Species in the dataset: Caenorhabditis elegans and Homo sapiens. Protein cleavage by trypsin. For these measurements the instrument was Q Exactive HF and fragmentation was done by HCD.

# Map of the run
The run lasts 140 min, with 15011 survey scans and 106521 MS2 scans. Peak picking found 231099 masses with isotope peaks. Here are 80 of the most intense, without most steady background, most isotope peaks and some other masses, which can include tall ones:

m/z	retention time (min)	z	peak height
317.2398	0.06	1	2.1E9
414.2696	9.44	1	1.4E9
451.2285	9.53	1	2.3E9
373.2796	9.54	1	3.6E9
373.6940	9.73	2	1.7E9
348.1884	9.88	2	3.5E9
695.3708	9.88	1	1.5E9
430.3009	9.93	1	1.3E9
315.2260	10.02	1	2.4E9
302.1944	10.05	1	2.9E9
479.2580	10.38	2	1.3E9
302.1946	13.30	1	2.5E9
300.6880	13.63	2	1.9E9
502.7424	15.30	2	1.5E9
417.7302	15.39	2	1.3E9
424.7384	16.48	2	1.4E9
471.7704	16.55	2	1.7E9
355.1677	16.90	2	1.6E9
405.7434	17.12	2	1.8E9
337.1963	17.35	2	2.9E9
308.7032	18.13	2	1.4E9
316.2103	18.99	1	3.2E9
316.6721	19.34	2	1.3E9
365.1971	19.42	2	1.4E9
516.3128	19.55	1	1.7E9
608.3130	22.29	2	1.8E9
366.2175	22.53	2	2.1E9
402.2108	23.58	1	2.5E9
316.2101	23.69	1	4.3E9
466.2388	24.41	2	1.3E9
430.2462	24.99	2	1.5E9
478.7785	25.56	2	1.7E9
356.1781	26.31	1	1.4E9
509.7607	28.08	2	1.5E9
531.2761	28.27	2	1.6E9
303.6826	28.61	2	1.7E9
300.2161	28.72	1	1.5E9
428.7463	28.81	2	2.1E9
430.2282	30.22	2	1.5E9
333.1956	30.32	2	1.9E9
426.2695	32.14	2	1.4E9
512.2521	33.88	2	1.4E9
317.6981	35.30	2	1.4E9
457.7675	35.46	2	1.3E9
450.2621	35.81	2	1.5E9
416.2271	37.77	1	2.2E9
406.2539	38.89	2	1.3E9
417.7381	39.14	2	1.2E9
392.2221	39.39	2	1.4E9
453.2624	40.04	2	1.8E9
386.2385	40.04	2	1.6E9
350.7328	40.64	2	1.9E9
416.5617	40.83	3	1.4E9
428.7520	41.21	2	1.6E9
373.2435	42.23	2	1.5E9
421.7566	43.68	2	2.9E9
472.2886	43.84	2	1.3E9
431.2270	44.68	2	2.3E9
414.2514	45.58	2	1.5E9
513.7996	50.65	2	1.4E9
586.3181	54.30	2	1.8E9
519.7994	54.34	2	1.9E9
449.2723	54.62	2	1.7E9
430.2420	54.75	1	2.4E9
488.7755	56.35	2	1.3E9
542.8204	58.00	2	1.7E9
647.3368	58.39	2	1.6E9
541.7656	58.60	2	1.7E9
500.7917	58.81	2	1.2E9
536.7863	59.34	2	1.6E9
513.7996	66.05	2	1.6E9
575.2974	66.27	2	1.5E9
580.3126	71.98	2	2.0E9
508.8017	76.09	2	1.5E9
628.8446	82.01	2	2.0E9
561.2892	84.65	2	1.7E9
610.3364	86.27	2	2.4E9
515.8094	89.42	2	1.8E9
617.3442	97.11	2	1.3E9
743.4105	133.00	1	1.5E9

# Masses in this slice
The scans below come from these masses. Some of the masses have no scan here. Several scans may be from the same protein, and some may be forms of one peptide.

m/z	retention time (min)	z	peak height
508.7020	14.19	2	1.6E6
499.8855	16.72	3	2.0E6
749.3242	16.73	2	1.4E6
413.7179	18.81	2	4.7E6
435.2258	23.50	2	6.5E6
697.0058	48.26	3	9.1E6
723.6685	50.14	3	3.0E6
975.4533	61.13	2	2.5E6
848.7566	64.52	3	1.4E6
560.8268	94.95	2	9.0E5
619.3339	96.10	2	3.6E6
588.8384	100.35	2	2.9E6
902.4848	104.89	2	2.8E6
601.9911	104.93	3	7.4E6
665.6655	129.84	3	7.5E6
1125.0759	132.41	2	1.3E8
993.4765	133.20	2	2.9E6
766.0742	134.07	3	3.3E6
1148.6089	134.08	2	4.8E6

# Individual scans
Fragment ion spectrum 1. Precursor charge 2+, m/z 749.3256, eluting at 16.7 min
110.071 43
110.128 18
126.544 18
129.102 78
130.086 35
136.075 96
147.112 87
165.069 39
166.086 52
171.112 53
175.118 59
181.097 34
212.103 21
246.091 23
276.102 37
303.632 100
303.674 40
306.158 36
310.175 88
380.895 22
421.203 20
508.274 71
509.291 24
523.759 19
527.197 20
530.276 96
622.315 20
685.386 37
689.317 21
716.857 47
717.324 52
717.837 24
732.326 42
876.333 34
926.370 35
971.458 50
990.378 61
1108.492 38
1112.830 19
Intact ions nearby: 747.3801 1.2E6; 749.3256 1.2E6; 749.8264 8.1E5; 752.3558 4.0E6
Top candidate: M[Oxidation]QNHGYENPTYK
Confidence: 99%
Source protein: Amyloid beta precursor like protein 2 (APLP2, Q06481, Homo sapiens)
Peak labels: 147.11 y1; 310.18 y2; 508.27 y4; 622.32 y5; 971.46 y8; 1108.49 y9; 276.10 b2; 527.20 b4; 876.33 b7; 990.38 b8; 129.10 y1-18; 130.09 y1-17; 212.10 b2-64; 926.37 b8-64; 717.32 p-64^2+; 110.07 immonium H; 136.08 immonium Y

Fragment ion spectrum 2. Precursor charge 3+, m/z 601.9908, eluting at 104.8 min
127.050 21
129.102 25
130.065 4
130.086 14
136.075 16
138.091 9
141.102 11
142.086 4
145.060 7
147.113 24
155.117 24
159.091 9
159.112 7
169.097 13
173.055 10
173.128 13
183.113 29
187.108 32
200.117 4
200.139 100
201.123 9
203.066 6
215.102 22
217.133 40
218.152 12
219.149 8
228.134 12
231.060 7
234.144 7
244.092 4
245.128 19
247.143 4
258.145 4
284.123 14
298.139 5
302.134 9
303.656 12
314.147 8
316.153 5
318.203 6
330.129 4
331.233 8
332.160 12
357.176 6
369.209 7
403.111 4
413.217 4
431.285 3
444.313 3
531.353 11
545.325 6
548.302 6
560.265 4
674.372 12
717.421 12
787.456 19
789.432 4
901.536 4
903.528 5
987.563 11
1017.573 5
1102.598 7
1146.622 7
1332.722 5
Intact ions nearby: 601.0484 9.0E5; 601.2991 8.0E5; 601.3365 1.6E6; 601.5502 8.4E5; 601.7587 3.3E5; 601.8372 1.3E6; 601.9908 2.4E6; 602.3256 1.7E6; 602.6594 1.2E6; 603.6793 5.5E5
Top candidate: NLPFSVENK[Carboxymethyl]WSLLAK
Confidence: 75%
Source protein: Cytochrome c oxidase subunit 7C, mitochondrial (COX7C, P15954, Homo sapiens), if the peptide is right
Peak labels: 147.11 y1; 218.15 y2; 331.23 y3; 444.31 y4; 531.35 y5; 717.42 y6; 903.53 y7; 1017.57 y8; 1146.62 y9; 1332.72 y11; 228.13 b2; 129.10 y1-18; 130.09 y1-17; 201.12 y2-17; 200.14 a2; 314.15 int. PFS-18; 332.16 int. PFS; 159.09 immonium W

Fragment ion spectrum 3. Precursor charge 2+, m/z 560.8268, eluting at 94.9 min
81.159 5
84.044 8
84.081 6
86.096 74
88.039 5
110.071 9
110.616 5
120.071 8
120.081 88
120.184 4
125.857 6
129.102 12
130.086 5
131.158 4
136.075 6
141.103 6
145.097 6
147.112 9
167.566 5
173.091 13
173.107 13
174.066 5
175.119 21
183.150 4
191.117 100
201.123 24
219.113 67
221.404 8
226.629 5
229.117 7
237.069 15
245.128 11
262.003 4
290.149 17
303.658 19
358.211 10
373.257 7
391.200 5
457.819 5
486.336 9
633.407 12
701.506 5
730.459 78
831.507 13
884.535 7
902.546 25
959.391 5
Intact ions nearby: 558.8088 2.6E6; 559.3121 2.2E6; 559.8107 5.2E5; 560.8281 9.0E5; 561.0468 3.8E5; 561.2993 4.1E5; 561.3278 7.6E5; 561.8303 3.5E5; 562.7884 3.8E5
Top candidate: AFATPFLVVR
Confidence: 99%
Source protein: Cytochrome c oxidase subunit 7C, mitochondrial (COX7C, P15954, Homo sapiens)
Peak labels: 175.12 y1; 373.26 y3; 486.34 y4; 633.41 y5; 730.46 y6; 831.51 y7; 902.55 y8; 219.11 b2; 290.15 b3; 391.20 b4; 884.54 y8-18; 191.12 a2; 145.10 int. AT-28; 173.09 int. AT; 245.13 int. PF; 358.21 int. PFL; 86.10 immonium L/I; 120.08 immonium F

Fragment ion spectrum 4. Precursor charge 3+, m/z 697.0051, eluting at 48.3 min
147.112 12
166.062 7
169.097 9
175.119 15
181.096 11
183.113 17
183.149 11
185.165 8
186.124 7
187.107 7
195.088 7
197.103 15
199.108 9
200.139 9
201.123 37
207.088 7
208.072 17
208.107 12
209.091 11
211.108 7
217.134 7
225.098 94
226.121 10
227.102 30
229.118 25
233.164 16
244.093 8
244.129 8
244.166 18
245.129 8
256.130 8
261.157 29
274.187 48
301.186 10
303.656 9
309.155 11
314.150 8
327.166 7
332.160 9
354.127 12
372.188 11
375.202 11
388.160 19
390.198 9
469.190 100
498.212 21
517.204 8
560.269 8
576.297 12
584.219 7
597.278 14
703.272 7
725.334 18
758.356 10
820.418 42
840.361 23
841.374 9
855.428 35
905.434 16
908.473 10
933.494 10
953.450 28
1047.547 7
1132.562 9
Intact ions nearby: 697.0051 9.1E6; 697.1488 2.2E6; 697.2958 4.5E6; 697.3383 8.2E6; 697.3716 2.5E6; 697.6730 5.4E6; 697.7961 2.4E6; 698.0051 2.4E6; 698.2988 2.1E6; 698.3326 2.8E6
Top candidate: SHYEEGPGK[Carbamidomethyl]NLPFSVENK
Confidence: 70%
Source protein: Cytochrome c oxidase subunit 7C, mitochondrial (COX7C, P15954, Homo sapiens), if the peptide is right
Peak labels: 147.11 y1; 261.16 y2; 390.20 y3; 576.30 y5; 820.42 y7; 933.49 y8; 1047.55 y9; 225.10 b2; 388.16 b3; 517.20 b4; 703.27 b6; 244.13 y2-17; 372.19 y3-18; 207.09 b2-18; 197.10 a2; 314.15 int. PFS-18; 332.16 int. PFS; 560.27 int. PFSVE

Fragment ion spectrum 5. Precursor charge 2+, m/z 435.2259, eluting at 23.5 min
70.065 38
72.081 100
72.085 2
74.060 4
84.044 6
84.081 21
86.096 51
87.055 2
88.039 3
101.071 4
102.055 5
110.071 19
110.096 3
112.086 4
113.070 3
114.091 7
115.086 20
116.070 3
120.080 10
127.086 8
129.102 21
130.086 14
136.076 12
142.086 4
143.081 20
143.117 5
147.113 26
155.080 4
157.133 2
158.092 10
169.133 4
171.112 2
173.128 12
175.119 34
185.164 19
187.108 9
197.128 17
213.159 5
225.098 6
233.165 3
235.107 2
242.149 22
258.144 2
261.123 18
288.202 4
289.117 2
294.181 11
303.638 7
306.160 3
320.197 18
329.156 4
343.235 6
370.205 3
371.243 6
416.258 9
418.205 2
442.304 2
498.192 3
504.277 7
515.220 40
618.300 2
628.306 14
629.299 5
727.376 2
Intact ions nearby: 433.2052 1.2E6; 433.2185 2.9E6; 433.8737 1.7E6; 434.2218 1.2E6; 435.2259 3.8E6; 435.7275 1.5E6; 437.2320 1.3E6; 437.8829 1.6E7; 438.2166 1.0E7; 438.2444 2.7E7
Top candidate: AAVLGEN[Ammonia-loss]GR
Confidence: 60%
Source protein: RNA-binding protein Raly (RALY, Q9UKM9, Homo sapiens), if the peptide is right
Peak labels: 175.12 y1; 329.16 y3; 515.22 y5; 628.31 y6; 727.38 y7; 143.08 b2; 242.15 b3; 158.09 y1-17; 498.19 y5-17; 115.09 a2; 143.12 int. AV-28; 171.11 int. AV; 185.16 int. VL-28; 213.16 int. VL; 72.08 immonium V; 84.04 immonium E-18; 86.10 immonium L/I; 102.06 immonium E; 112.09 immonium R-17

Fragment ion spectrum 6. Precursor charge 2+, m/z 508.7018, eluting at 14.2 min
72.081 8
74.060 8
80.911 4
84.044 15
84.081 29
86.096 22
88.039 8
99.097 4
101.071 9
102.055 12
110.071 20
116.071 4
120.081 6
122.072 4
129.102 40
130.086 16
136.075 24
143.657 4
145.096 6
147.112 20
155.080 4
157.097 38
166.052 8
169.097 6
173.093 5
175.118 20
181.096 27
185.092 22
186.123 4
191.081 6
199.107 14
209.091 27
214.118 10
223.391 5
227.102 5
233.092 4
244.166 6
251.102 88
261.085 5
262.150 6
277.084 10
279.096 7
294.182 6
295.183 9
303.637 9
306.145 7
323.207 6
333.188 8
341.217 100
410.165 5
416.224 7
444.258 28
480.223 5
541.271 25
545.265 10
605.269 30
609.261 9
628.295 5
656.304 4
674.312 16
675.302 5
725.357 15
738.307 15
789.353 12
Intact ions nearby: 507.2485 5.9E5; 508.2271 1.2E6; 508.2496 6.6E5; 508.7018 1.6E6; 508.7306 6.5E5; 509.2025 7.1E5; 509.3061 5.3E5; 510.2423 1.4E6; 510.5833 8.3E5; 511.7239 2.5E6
Top candidate: DYEEM[Oxidation]ASR
Confidence: 99%
Source protein: Protein PML (PML, P29590, Homo sapiens)
Peak labels: 175.12 y1; 262.15 y2; 333.19 y3; 480.22 y4; 609.26 y5; 738.31 y6; 279.10 b2; 416.22 y4-64; 545.27 y5-64; 674.31 y6-64; 261.09 b2-18; 88.04 a1; 251.10 a2; 84.04 immonium E-18; 102.06 immonium E; 136.08 immonium Y

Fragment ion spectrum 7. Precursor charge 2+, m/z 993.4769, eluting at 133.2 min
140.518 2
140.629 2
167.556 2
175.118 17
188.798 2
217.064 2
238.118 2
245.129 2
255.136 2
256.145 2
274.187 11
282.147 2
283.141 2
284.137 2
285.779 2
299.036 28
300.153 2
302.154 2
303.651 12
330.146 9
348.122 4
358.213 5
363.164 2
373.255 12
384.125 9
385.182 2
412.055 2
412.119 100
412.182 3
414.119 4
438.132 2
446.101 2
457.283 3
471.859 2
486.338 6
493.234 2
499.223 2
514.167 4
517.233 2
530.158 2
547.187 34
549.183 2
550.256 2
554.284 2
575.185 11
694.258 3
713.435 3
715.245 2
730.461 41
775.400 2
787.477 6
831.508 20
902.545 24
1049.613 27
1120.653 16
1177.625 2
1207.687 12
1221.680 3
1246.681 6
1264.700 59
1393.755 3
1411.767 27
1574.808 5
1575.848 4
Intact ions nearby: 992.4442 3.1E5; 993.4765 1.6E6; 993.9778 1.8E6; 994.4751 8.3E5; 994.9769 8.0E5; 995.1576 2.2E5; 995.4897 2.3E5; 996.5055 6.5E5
Relative to scan 3, this peptide measures about 865.30 Da heavier. The peaks in common include that scan's y1, y3, y4, y6, y7 and y8.
Top candidate: M[Oxidation]C[Trioxidation]LYFGSAFATPFLVVR
Confidence: 90%
Source protein: Cytochrome c oxidase subunit 7C, mitochondrial (COX7C, P15954, Homo sapiens)
Peak labels: 175.12 y1; 274.19 y2; 373.26 y3; 486.34 y4; 730.46 y6; 831.51 y7; 902.55 y8; 1049.61 y9; 1120.65 y10; 1207.69 y11; 1264.70 y12; 1411.77 y13; 299.04 b2; 412.12 b3; 575.19 b4; 713.44 y6-17; 1246.68 y12-18; 1393.76 y13-18; 348.12 b3-64; 384.13 a3; 547.19 a4; 245.13 int. PF; 358.21 int. PFL; 363.16 int. FGSA; 457.28 int. PFLV

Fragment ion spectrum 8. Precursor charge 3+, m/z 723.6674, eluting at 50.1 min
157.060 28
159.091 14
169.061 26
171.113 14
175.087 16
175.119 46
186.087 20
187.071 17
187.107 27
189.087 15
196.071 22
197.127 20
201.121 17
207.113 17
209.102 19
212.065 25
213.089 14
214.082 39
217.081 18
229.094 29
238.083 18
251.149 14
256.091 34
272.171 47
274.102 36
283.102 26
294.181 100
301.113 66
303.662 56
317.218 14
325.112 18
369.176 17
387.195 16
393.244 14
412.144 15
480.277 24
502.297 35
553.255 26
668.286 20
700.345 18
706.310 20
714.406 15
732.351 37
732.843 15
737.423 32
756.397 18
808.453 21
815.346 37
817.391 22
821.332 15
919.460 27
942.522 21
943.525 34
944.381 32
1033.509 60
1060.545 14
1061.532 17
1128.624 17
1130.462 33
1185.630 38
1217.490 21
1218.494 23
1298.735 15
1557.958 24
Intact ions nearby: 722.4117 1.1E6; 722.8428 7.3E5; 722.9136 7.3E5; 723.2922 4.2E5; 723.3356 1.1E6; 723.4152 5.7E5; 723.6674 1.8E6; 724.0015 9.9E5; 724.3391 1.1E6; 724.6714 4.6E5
Top candidate: GSSSSEGLGAQM[Oxidation]DHAGTVSVFK at M+1
Confidence: 90%
Source protein: Uncharacterized protein C19orf47 (C19orf47, Q8N9M1, Homo sapiens)
Peak labels: 294.18 y2; 393.24 y3; 197.13 y3^2+; 480.28 y4; 737.42 y7; 808.45 y8; 1060.55 y10; 732.35 y14^2+; 817.39 y16^2+; 700.35 y14-64^2+; 214.08 b3-18; 301.11 b4-18; 815.35 b10-18; 944.38 b11-17; 256.09 int. SEG-18; 274.10 int. SEG

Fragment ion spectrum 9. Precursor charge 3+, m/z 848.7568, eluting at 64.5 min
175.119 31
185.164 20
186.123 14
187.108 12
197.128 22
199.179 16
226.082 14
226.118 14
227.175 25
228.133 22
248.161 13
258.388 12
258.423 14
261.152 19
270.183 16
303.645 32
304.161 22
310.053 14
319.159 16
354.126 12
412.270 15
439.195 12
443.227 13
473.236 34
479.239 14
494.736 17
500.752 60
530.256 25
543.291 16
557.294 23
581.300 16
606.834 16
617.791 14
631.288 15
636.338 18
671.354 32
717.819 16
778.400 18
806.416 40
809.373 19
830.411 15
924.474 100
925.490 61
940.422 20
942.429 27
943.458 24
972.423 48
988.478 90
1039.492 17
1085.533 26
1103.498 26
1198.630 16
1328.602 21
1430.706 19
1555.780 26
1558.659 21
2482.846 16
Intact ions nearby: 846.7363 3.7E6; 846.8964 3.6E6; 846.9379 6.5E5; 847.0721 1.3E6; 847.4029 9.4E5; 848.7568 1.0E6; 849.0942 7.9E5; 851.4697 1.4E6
Top candidate: RQYGTISHGIVEVDPM[Oxidation]LTPEER at M+1
Confidence: 99%
Source protein: Amyloid beta precursor like protein 2 (APLP2, Q06481, Homo sapiens)
Peak labels: 175.12 y1; 304.16 y2; 530.26 y4; 988.48 y8; 494.74 y8^2+; 1103.50 y9; 1430.71 y12; 806.42 b7; 943.46 b8; 500.75 b9^2+; 557.29 b10^2+; 606.83 b11^2+; 671.35 b12^2+; 1555.78 b14; 778.40 b14^2+; 924.47 y8-64; 270.18 int. GIV

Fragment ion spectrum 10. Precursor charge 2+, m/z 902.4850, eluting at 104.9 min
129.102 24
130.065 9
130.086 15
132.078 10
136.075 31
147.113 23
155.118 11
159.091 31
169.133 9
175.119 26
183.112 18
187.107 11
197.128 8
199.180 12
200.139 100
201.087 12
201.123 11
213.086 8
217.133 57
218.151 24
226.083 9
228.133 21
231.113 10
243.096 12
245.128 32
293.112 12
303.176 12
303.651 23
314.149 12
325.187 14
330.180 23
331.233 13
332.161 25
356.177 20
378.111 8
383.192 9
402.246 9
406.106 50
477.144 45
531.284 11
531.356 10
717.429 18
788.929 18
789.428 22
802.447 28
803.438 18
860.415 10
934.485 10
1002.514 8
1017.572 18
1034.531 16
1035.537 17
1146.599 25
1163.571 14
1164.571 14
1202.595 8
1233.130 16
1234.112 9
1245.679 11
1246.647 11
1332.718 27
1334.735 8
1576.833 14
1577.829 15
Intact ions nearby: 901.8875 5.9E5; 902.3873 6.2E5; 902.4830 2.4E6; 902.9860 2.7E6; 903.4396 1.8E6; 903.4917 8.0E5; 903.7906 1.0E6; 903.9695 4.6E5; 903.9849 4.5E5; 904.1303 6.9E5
Top candidate: NLPFSVENK[Carboxymethyl]WSLLAK
Confidence: 75%
Source protein: Cytochrome c oxidase subunit 7C, mitochondrial (COX7C, P15954, Homo sapiens), if the peptide is right
Peak labels: 147.11 y1; 218.15 y2; 331.23 y3; 531.36 y5; 717.43 y6; 1017.57 y8; 1146.60 y9; 1245.68 y10; 1332.72 y11; 1576.83 y13; 788.93 y13^2+; 228.13 b2; 325.19 b3; 129.10 y1-18; 130.09 y1-17; 201.12 y2-17; 200.14 a2; 314.15 int. PFS-18; 332.16 int. PFS; 159.09 immonium W; 789.43 y13^2+ isotope; 1577.83 y13 isotope

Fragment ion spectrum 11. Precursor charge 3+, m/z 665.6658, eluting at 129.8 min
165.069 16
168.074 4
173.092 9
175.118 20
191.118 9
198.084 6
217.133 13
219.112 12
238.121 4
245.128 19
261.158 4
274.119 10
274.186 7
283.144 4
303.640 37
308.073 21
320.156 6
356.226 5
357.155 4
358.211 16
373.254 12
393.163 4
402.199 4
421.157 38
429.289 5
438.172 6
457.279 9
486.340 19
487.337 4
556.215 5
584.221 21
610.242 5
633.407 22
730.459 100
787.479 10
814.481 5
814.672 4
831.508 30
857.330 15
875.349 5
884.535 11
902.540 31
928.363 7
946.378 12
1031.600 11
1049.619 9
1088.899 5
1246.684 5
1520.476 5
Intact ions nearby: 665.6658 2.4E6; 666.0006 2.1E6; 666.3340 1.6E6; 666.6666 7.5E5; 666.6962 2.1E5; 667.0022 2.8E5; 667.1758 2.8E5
Against scan 7, the neutral mass is about 9.04 Da heavier. Shared peaks include that scan's y1, y2, y3, y4, y6, y7, y8 and y9. Moved by the same mass: that scan's b2 to 308.07, b3 to 421.16, b4 to 584.22.
Top candidate: M[Oxidation]C[Carbamidomethyl]LYFGSAFATPFLVVR
Confidence: 99%
Source protein: Cytochrome c oxidase subunit 7C, mitochondrial (COX7C, P15954, Homo sapiens)
Peak labels: 175.12 y1; 274.19 y2; 373.25 y3; 486.34 y4; 633.41 y5; 730.46 y6; 831.51 y7; 902.54 y8; 1049.62 y9; 308.07 b2; 421.16 b3; 584.22 b4; 875.35 b7; 946.38 b8; 356.23 y3-17; 814.48 y7-17; 884.54 y8-18; 1031.60 y9-18; 1246.68 y12-18; 857.33 b7-18; 928.36 b8-18; 393.16 a3; 173.09 int. AT; 191.12 int. AF-28; 217.13 int. PF-28; 219.11 int. AF; 245.13 int. PF; 261.16 int. FL; 274.12 int. C[Carbamidomethyl]L; 358.21 int. PFL; 457.28 int. PFLV

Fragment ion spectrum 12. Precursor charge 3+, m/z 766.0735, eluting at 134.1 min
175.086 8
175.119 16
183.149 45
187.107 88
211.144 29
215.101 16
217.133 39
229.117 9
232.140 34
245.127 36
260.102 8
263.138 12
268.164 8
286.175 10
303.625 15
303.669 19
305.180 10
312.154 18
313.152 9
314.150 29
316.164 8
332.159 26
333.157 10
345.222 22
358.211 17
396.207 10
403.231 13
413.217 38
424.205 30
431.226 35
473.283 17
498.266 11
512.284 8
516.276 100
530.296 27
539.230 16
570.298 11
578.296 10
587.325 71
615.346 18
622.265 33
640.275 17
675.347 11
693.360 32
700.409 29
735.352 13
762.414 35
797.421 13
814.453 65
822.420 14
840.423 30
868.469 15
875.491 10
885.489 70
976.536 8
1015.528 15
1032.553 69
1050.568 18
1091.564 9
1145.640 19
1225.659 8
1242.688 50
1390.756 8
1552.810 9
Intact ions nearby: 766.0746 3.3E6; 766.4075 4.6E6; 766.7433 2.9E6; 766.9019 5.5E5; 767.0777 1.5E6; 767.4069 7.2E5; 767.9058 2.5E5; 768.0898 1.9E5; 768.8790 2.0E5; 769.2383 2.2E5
Top candidate: DVPFSVVYFPLFANLNQLGR
Confidence: 99%
Source protein: Mitochondrial glutamate carrier 1 (SLC25A22, Q9H936, Homo sapiens)
Peak labels: 175.12 y1; 232.14 y2; 345.22 y3; 473.28 y4; 587.33 y5; 700.41 y6; 814.45 y7; 885.49 y8; 1032.55 y9; 1145.64 y10; 1242.69 y11; 1552.81 y13; 215.10 b2; 312.15 b3; 570.30 y5-17; 797.42 y7-17; 868.47 y8-17; 1015.53 y9-17; 1225.66 y11-17; 187.11 a2; 183.15 int. PL-28; 211.14 int. PL; 217.13 int. PF-28; 245.13 int. PF; 263.14 int. VY; 268.16 int. SVV-18; 286.18 int. SVV; 314.15 int. PFS-18; 332.16 int. PFS; 333.16 int. FAN; 358.21 int. FPL; 413.22 int. ANLN; 431.23 int. VPFS; 530.30 int. PFSVV; 693.36 int. PFSVVY

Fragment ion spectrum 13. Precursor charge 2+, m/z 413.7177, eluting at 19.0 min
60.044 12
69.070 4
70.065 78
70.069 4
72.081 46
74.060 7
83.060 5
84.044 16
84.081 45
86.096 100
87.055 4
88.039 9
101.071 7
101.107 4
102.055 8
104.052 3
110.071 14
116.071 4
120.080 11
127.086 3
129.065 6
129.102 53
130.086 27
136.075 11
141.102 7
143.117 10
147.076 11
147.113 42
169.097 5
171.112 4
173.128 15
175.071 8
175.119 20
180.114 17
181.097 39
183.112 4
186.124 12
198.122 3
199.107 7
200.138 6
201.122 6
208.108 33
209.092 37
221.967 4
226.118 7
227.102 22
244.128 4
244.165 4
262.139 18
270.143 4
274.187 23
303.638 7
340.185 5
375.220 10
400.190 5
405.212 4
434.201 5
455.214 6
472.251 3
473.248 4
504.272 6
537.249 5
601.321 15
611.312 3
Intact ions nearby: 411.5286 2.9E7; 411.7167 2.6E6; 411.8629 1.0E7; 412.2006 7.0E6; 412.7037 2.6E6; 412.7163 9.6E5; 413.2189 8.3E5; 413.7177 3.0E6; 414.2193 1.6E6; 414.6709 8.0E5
Top candidate: QPPEIDK
Confidence: 99%
Source protein: Protein LYRIC (MTDH, Q86UE4, Homo sapiens)
Peak labels: 147.11 y1; 262.14 y2; 375.22 y3; 504.27 y4; 601.32 y5; 226.12 b2; 129.10 y1-18; 130.09 y1-17; 244.13 y2-18; 208.11 b2-18; 209.09 b2-17; 434.20 b4-18; 101.07 a1; 198.12 a2; 405.21 p-17^2+; 199.11 int. PE-28; 227.10 int. PE; 340.19 int. PEI; 455.21 int. PEID; 70.07 immonium P; 84.04 immonium E-18; 84.08 immonium K-17; 86.10 immonium L/I; 88.04 immonium D; 101.11 immonium K; 102.06 immonium E

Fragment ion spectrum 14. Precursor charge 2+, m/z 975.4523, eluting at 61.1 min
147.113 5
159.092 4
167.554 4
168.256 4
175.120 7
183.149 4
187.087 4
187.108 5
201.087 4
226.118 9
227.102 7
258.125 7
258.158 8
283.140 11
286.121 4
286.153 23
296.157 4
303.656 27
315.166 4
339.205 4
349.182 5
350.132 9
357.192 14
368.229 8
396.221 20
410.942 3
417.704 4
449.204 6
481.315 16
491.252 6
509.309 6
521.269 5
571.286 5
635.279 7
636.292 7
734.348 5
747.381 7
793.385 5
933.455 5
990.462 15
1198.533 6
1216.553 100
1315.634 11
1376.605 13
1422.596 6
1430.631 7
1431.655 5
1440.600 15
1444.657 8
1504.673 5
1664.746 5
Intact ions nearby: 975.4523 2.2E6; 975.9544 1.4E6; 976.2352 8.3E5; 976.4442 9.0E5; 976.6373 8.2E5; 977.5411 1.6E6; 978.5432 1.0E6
Top candidate: VWAYDVPEGGQAGEAASSR
Confidence: 99%
Source protein: Adenine nucleotide translocase lysine N-methyltransferase (ANTKMT, Q9BQD7, Homo sapiens)
Peak labels: 175.12 y1; 349.18 y3; 491.25 y5; 933.46 y10; 990.46 y11; 1216.55 y13; 1315.63 y14; 1430.63 y15; 1664.75 y17; 286.15 b2; 357.19 b3; 635.28 b5; 734.35 b6; 1198.53 y13-18; 258.16 a2; 201.09 int. EA; 227.10 int. PE; 258.13 int. WA; 350.13 int. AYD; 449.20 int. AYDV; 159.09 immonium W

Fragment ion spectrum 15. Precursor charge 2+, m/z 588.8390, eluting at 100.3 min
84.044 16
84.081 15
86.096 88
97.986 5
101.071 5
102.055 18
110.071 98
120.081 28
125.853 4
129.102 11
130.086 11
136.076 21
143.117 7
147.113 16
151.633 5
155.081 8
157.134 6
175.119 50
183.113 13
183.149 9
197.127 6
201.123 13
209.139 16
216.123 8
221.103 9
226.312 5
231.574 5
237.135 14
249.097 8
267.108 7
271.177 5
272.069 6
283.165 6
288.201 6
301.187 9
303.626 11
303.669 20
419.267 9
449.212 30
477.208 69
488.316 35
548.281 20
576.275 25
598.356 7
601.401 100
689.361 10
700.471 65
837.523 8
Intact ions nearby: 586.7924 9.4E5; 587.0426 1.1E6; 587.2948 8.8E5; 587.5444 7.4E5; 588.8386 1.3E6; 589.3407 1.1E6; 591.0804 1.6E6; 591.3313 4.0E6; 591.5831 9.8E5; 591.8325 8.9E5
Top candidate: [Gln->pyro-Glu]-QVEHVLSLLR
Confidence: 99%
Source protein: Adenine nucleotide translocase lysine N-methyltransferase (ANTKMT, Q9BQD7, Homo sapiens)
Peak labels: 175.12 y1; 288.20 y2; 488.32 y4; 601.40 y5; 700.47 y6; 837.52 y7; 419.27 y7^2+; 477.21 b4; 576.28 b5; 689.36 b6; 271.18 y2-17; 84.04 a1; 183.11 a2; 449.21 a4; 548.28 a5; 201.12 int. LS; 209.14 int. HV-28; 237.14 int. HV; 249.10 int. EH-18; 267.11 int. EH; 86.10 immonium L/I; 101.07 immonium Q; 102.06 immonium E; 110.07 immonium H

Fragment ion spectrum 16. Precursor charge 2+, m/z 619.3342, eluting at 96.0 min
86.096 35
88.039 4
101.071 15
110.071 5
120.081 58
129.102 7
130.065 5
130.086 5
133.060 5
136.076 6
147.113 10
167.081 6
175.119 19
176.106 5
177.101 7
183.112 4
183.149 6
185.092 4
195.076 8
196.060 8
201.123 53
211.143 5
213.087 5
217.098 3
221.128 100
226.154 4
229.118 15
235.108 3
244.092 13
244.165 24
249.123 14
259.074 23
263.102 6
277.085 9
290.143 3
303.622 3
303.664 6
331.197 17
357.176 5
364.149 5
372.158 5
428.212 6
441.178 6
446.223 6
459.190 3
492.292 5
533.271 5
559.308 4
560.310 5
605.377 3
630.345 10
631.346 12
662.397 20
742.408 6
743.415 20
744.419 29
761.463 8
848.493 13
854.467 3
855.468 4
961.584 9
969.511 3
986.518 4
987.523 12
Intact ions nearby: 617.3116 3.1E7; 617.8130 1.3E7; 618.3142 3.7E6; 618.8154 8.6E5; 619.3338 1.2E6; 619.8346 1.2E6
Top candidate: EM[Oxidation]LSVGLGFLR
Confidence: 99%
Source protein: Protein LYRIC (MTDH, Q86UE4, Homo sapiens)
Peak labels: 175.12 y1; 492.29 y4; 605.38 y5; 662.40 y6; 761.46 y7; 848.49 y8; 961.58 y9; 277.09 b2; 213.09 b2-64; 259.07 b2-18; 372.16 b3-18; 459.19 b4-18; 86.10 immonium L/I; 120.08 immonium F

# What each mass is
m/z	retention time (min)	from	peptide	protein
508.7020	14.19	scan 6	DYEEM[Oxidation]ASR	PML
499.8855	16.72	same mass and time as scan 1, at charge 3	M[Oxidation]QNHGYENPTYK	APLP2
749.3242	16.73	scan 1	M[Oxidation]QNHGYENPTYK	APLP2
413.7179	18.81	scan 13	QPPEIDK	MTDH
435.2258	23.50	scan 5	AAVLGEN[Ammonia-loss]GR (uncertain)	RALY, if the peptide is right
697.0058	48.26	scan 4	SHYEEGPGK[Carbamidomethyl]NLPFSVENK (uncertain)	COX7C, if the peptide is right
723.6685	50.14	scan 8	GSSSSEGLGAQM[Oxidation]DHAGTVSVFK at M+1	C19orf47
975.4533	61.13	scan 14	VWAYDVPEGGQAGEAASSR	ANTKMT
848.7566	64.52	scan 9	RQYGTISHGIVEVDPM[Oxidation]LTPEER at M+1	APLP2
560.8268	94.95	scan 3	AFATPFLVVR	COX7C
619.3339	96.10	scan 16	EM[Oxidation]LSVGLGFLR	MTDH
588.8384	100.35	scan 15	[Gln->pyro-Glu]-QVEHVLSLLR	ANTKMT
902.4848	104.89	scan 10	NLPFSVENK[Carboxymethyl]WSLLAK (uncertain)	COX7C, if the peptide is right
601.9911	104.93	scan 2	NLPFSVENK[Carboxymethyl]WSLLAK (uncertain)	COX7C, if the peptide is right
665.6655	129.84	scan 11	M[Oxidation]C[Carbamidomethyl]LYFGSAFATPFLVVR	COX7C
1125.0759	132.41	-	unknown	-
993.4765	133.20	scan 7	M[Oxidation]C[Trioxidation]LYFGSAFATPFLVVR	COX7C
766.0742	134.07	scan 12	DVPFSVVYFPLFANLNQLGR	SLC25A22
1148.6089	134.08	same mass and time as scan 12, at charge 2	DVPFSVVYFPLFANLNQLGR	SLC25A22

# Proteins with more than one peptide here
- Scans 1 and 9: 2 peptides of Amyloid beta precursor like protein 2 (APLP2, Q06481, Homo sapiens). These scans cover residues 719-740 and 745-756 of its 763 residues.
- Scans 3, 7 and 11: 2 peptides of Cytochrome c oxidase subunit 7C, mitochondrial (COX7C, P15954, Homo sapiens). These scans cover residues 41-57 of its 63 residues. Scans 2, 4 and 10 may belong here too.
- Scans 13 and 16: 2 peptides of Protein LYRIC (MTDH, Q86UE4, Homo sapiens). These scans cover residues 23-33 and 151-157 of its 582 residues.
- Scans 14 and 15: 2 peptides of Adenine nucleotide translocase lysine N-methyltransferase (ANTKMT, Q9BQD7, Homo sapiens). These scans cover residues 64-73 and 194-212 of its 235 residues.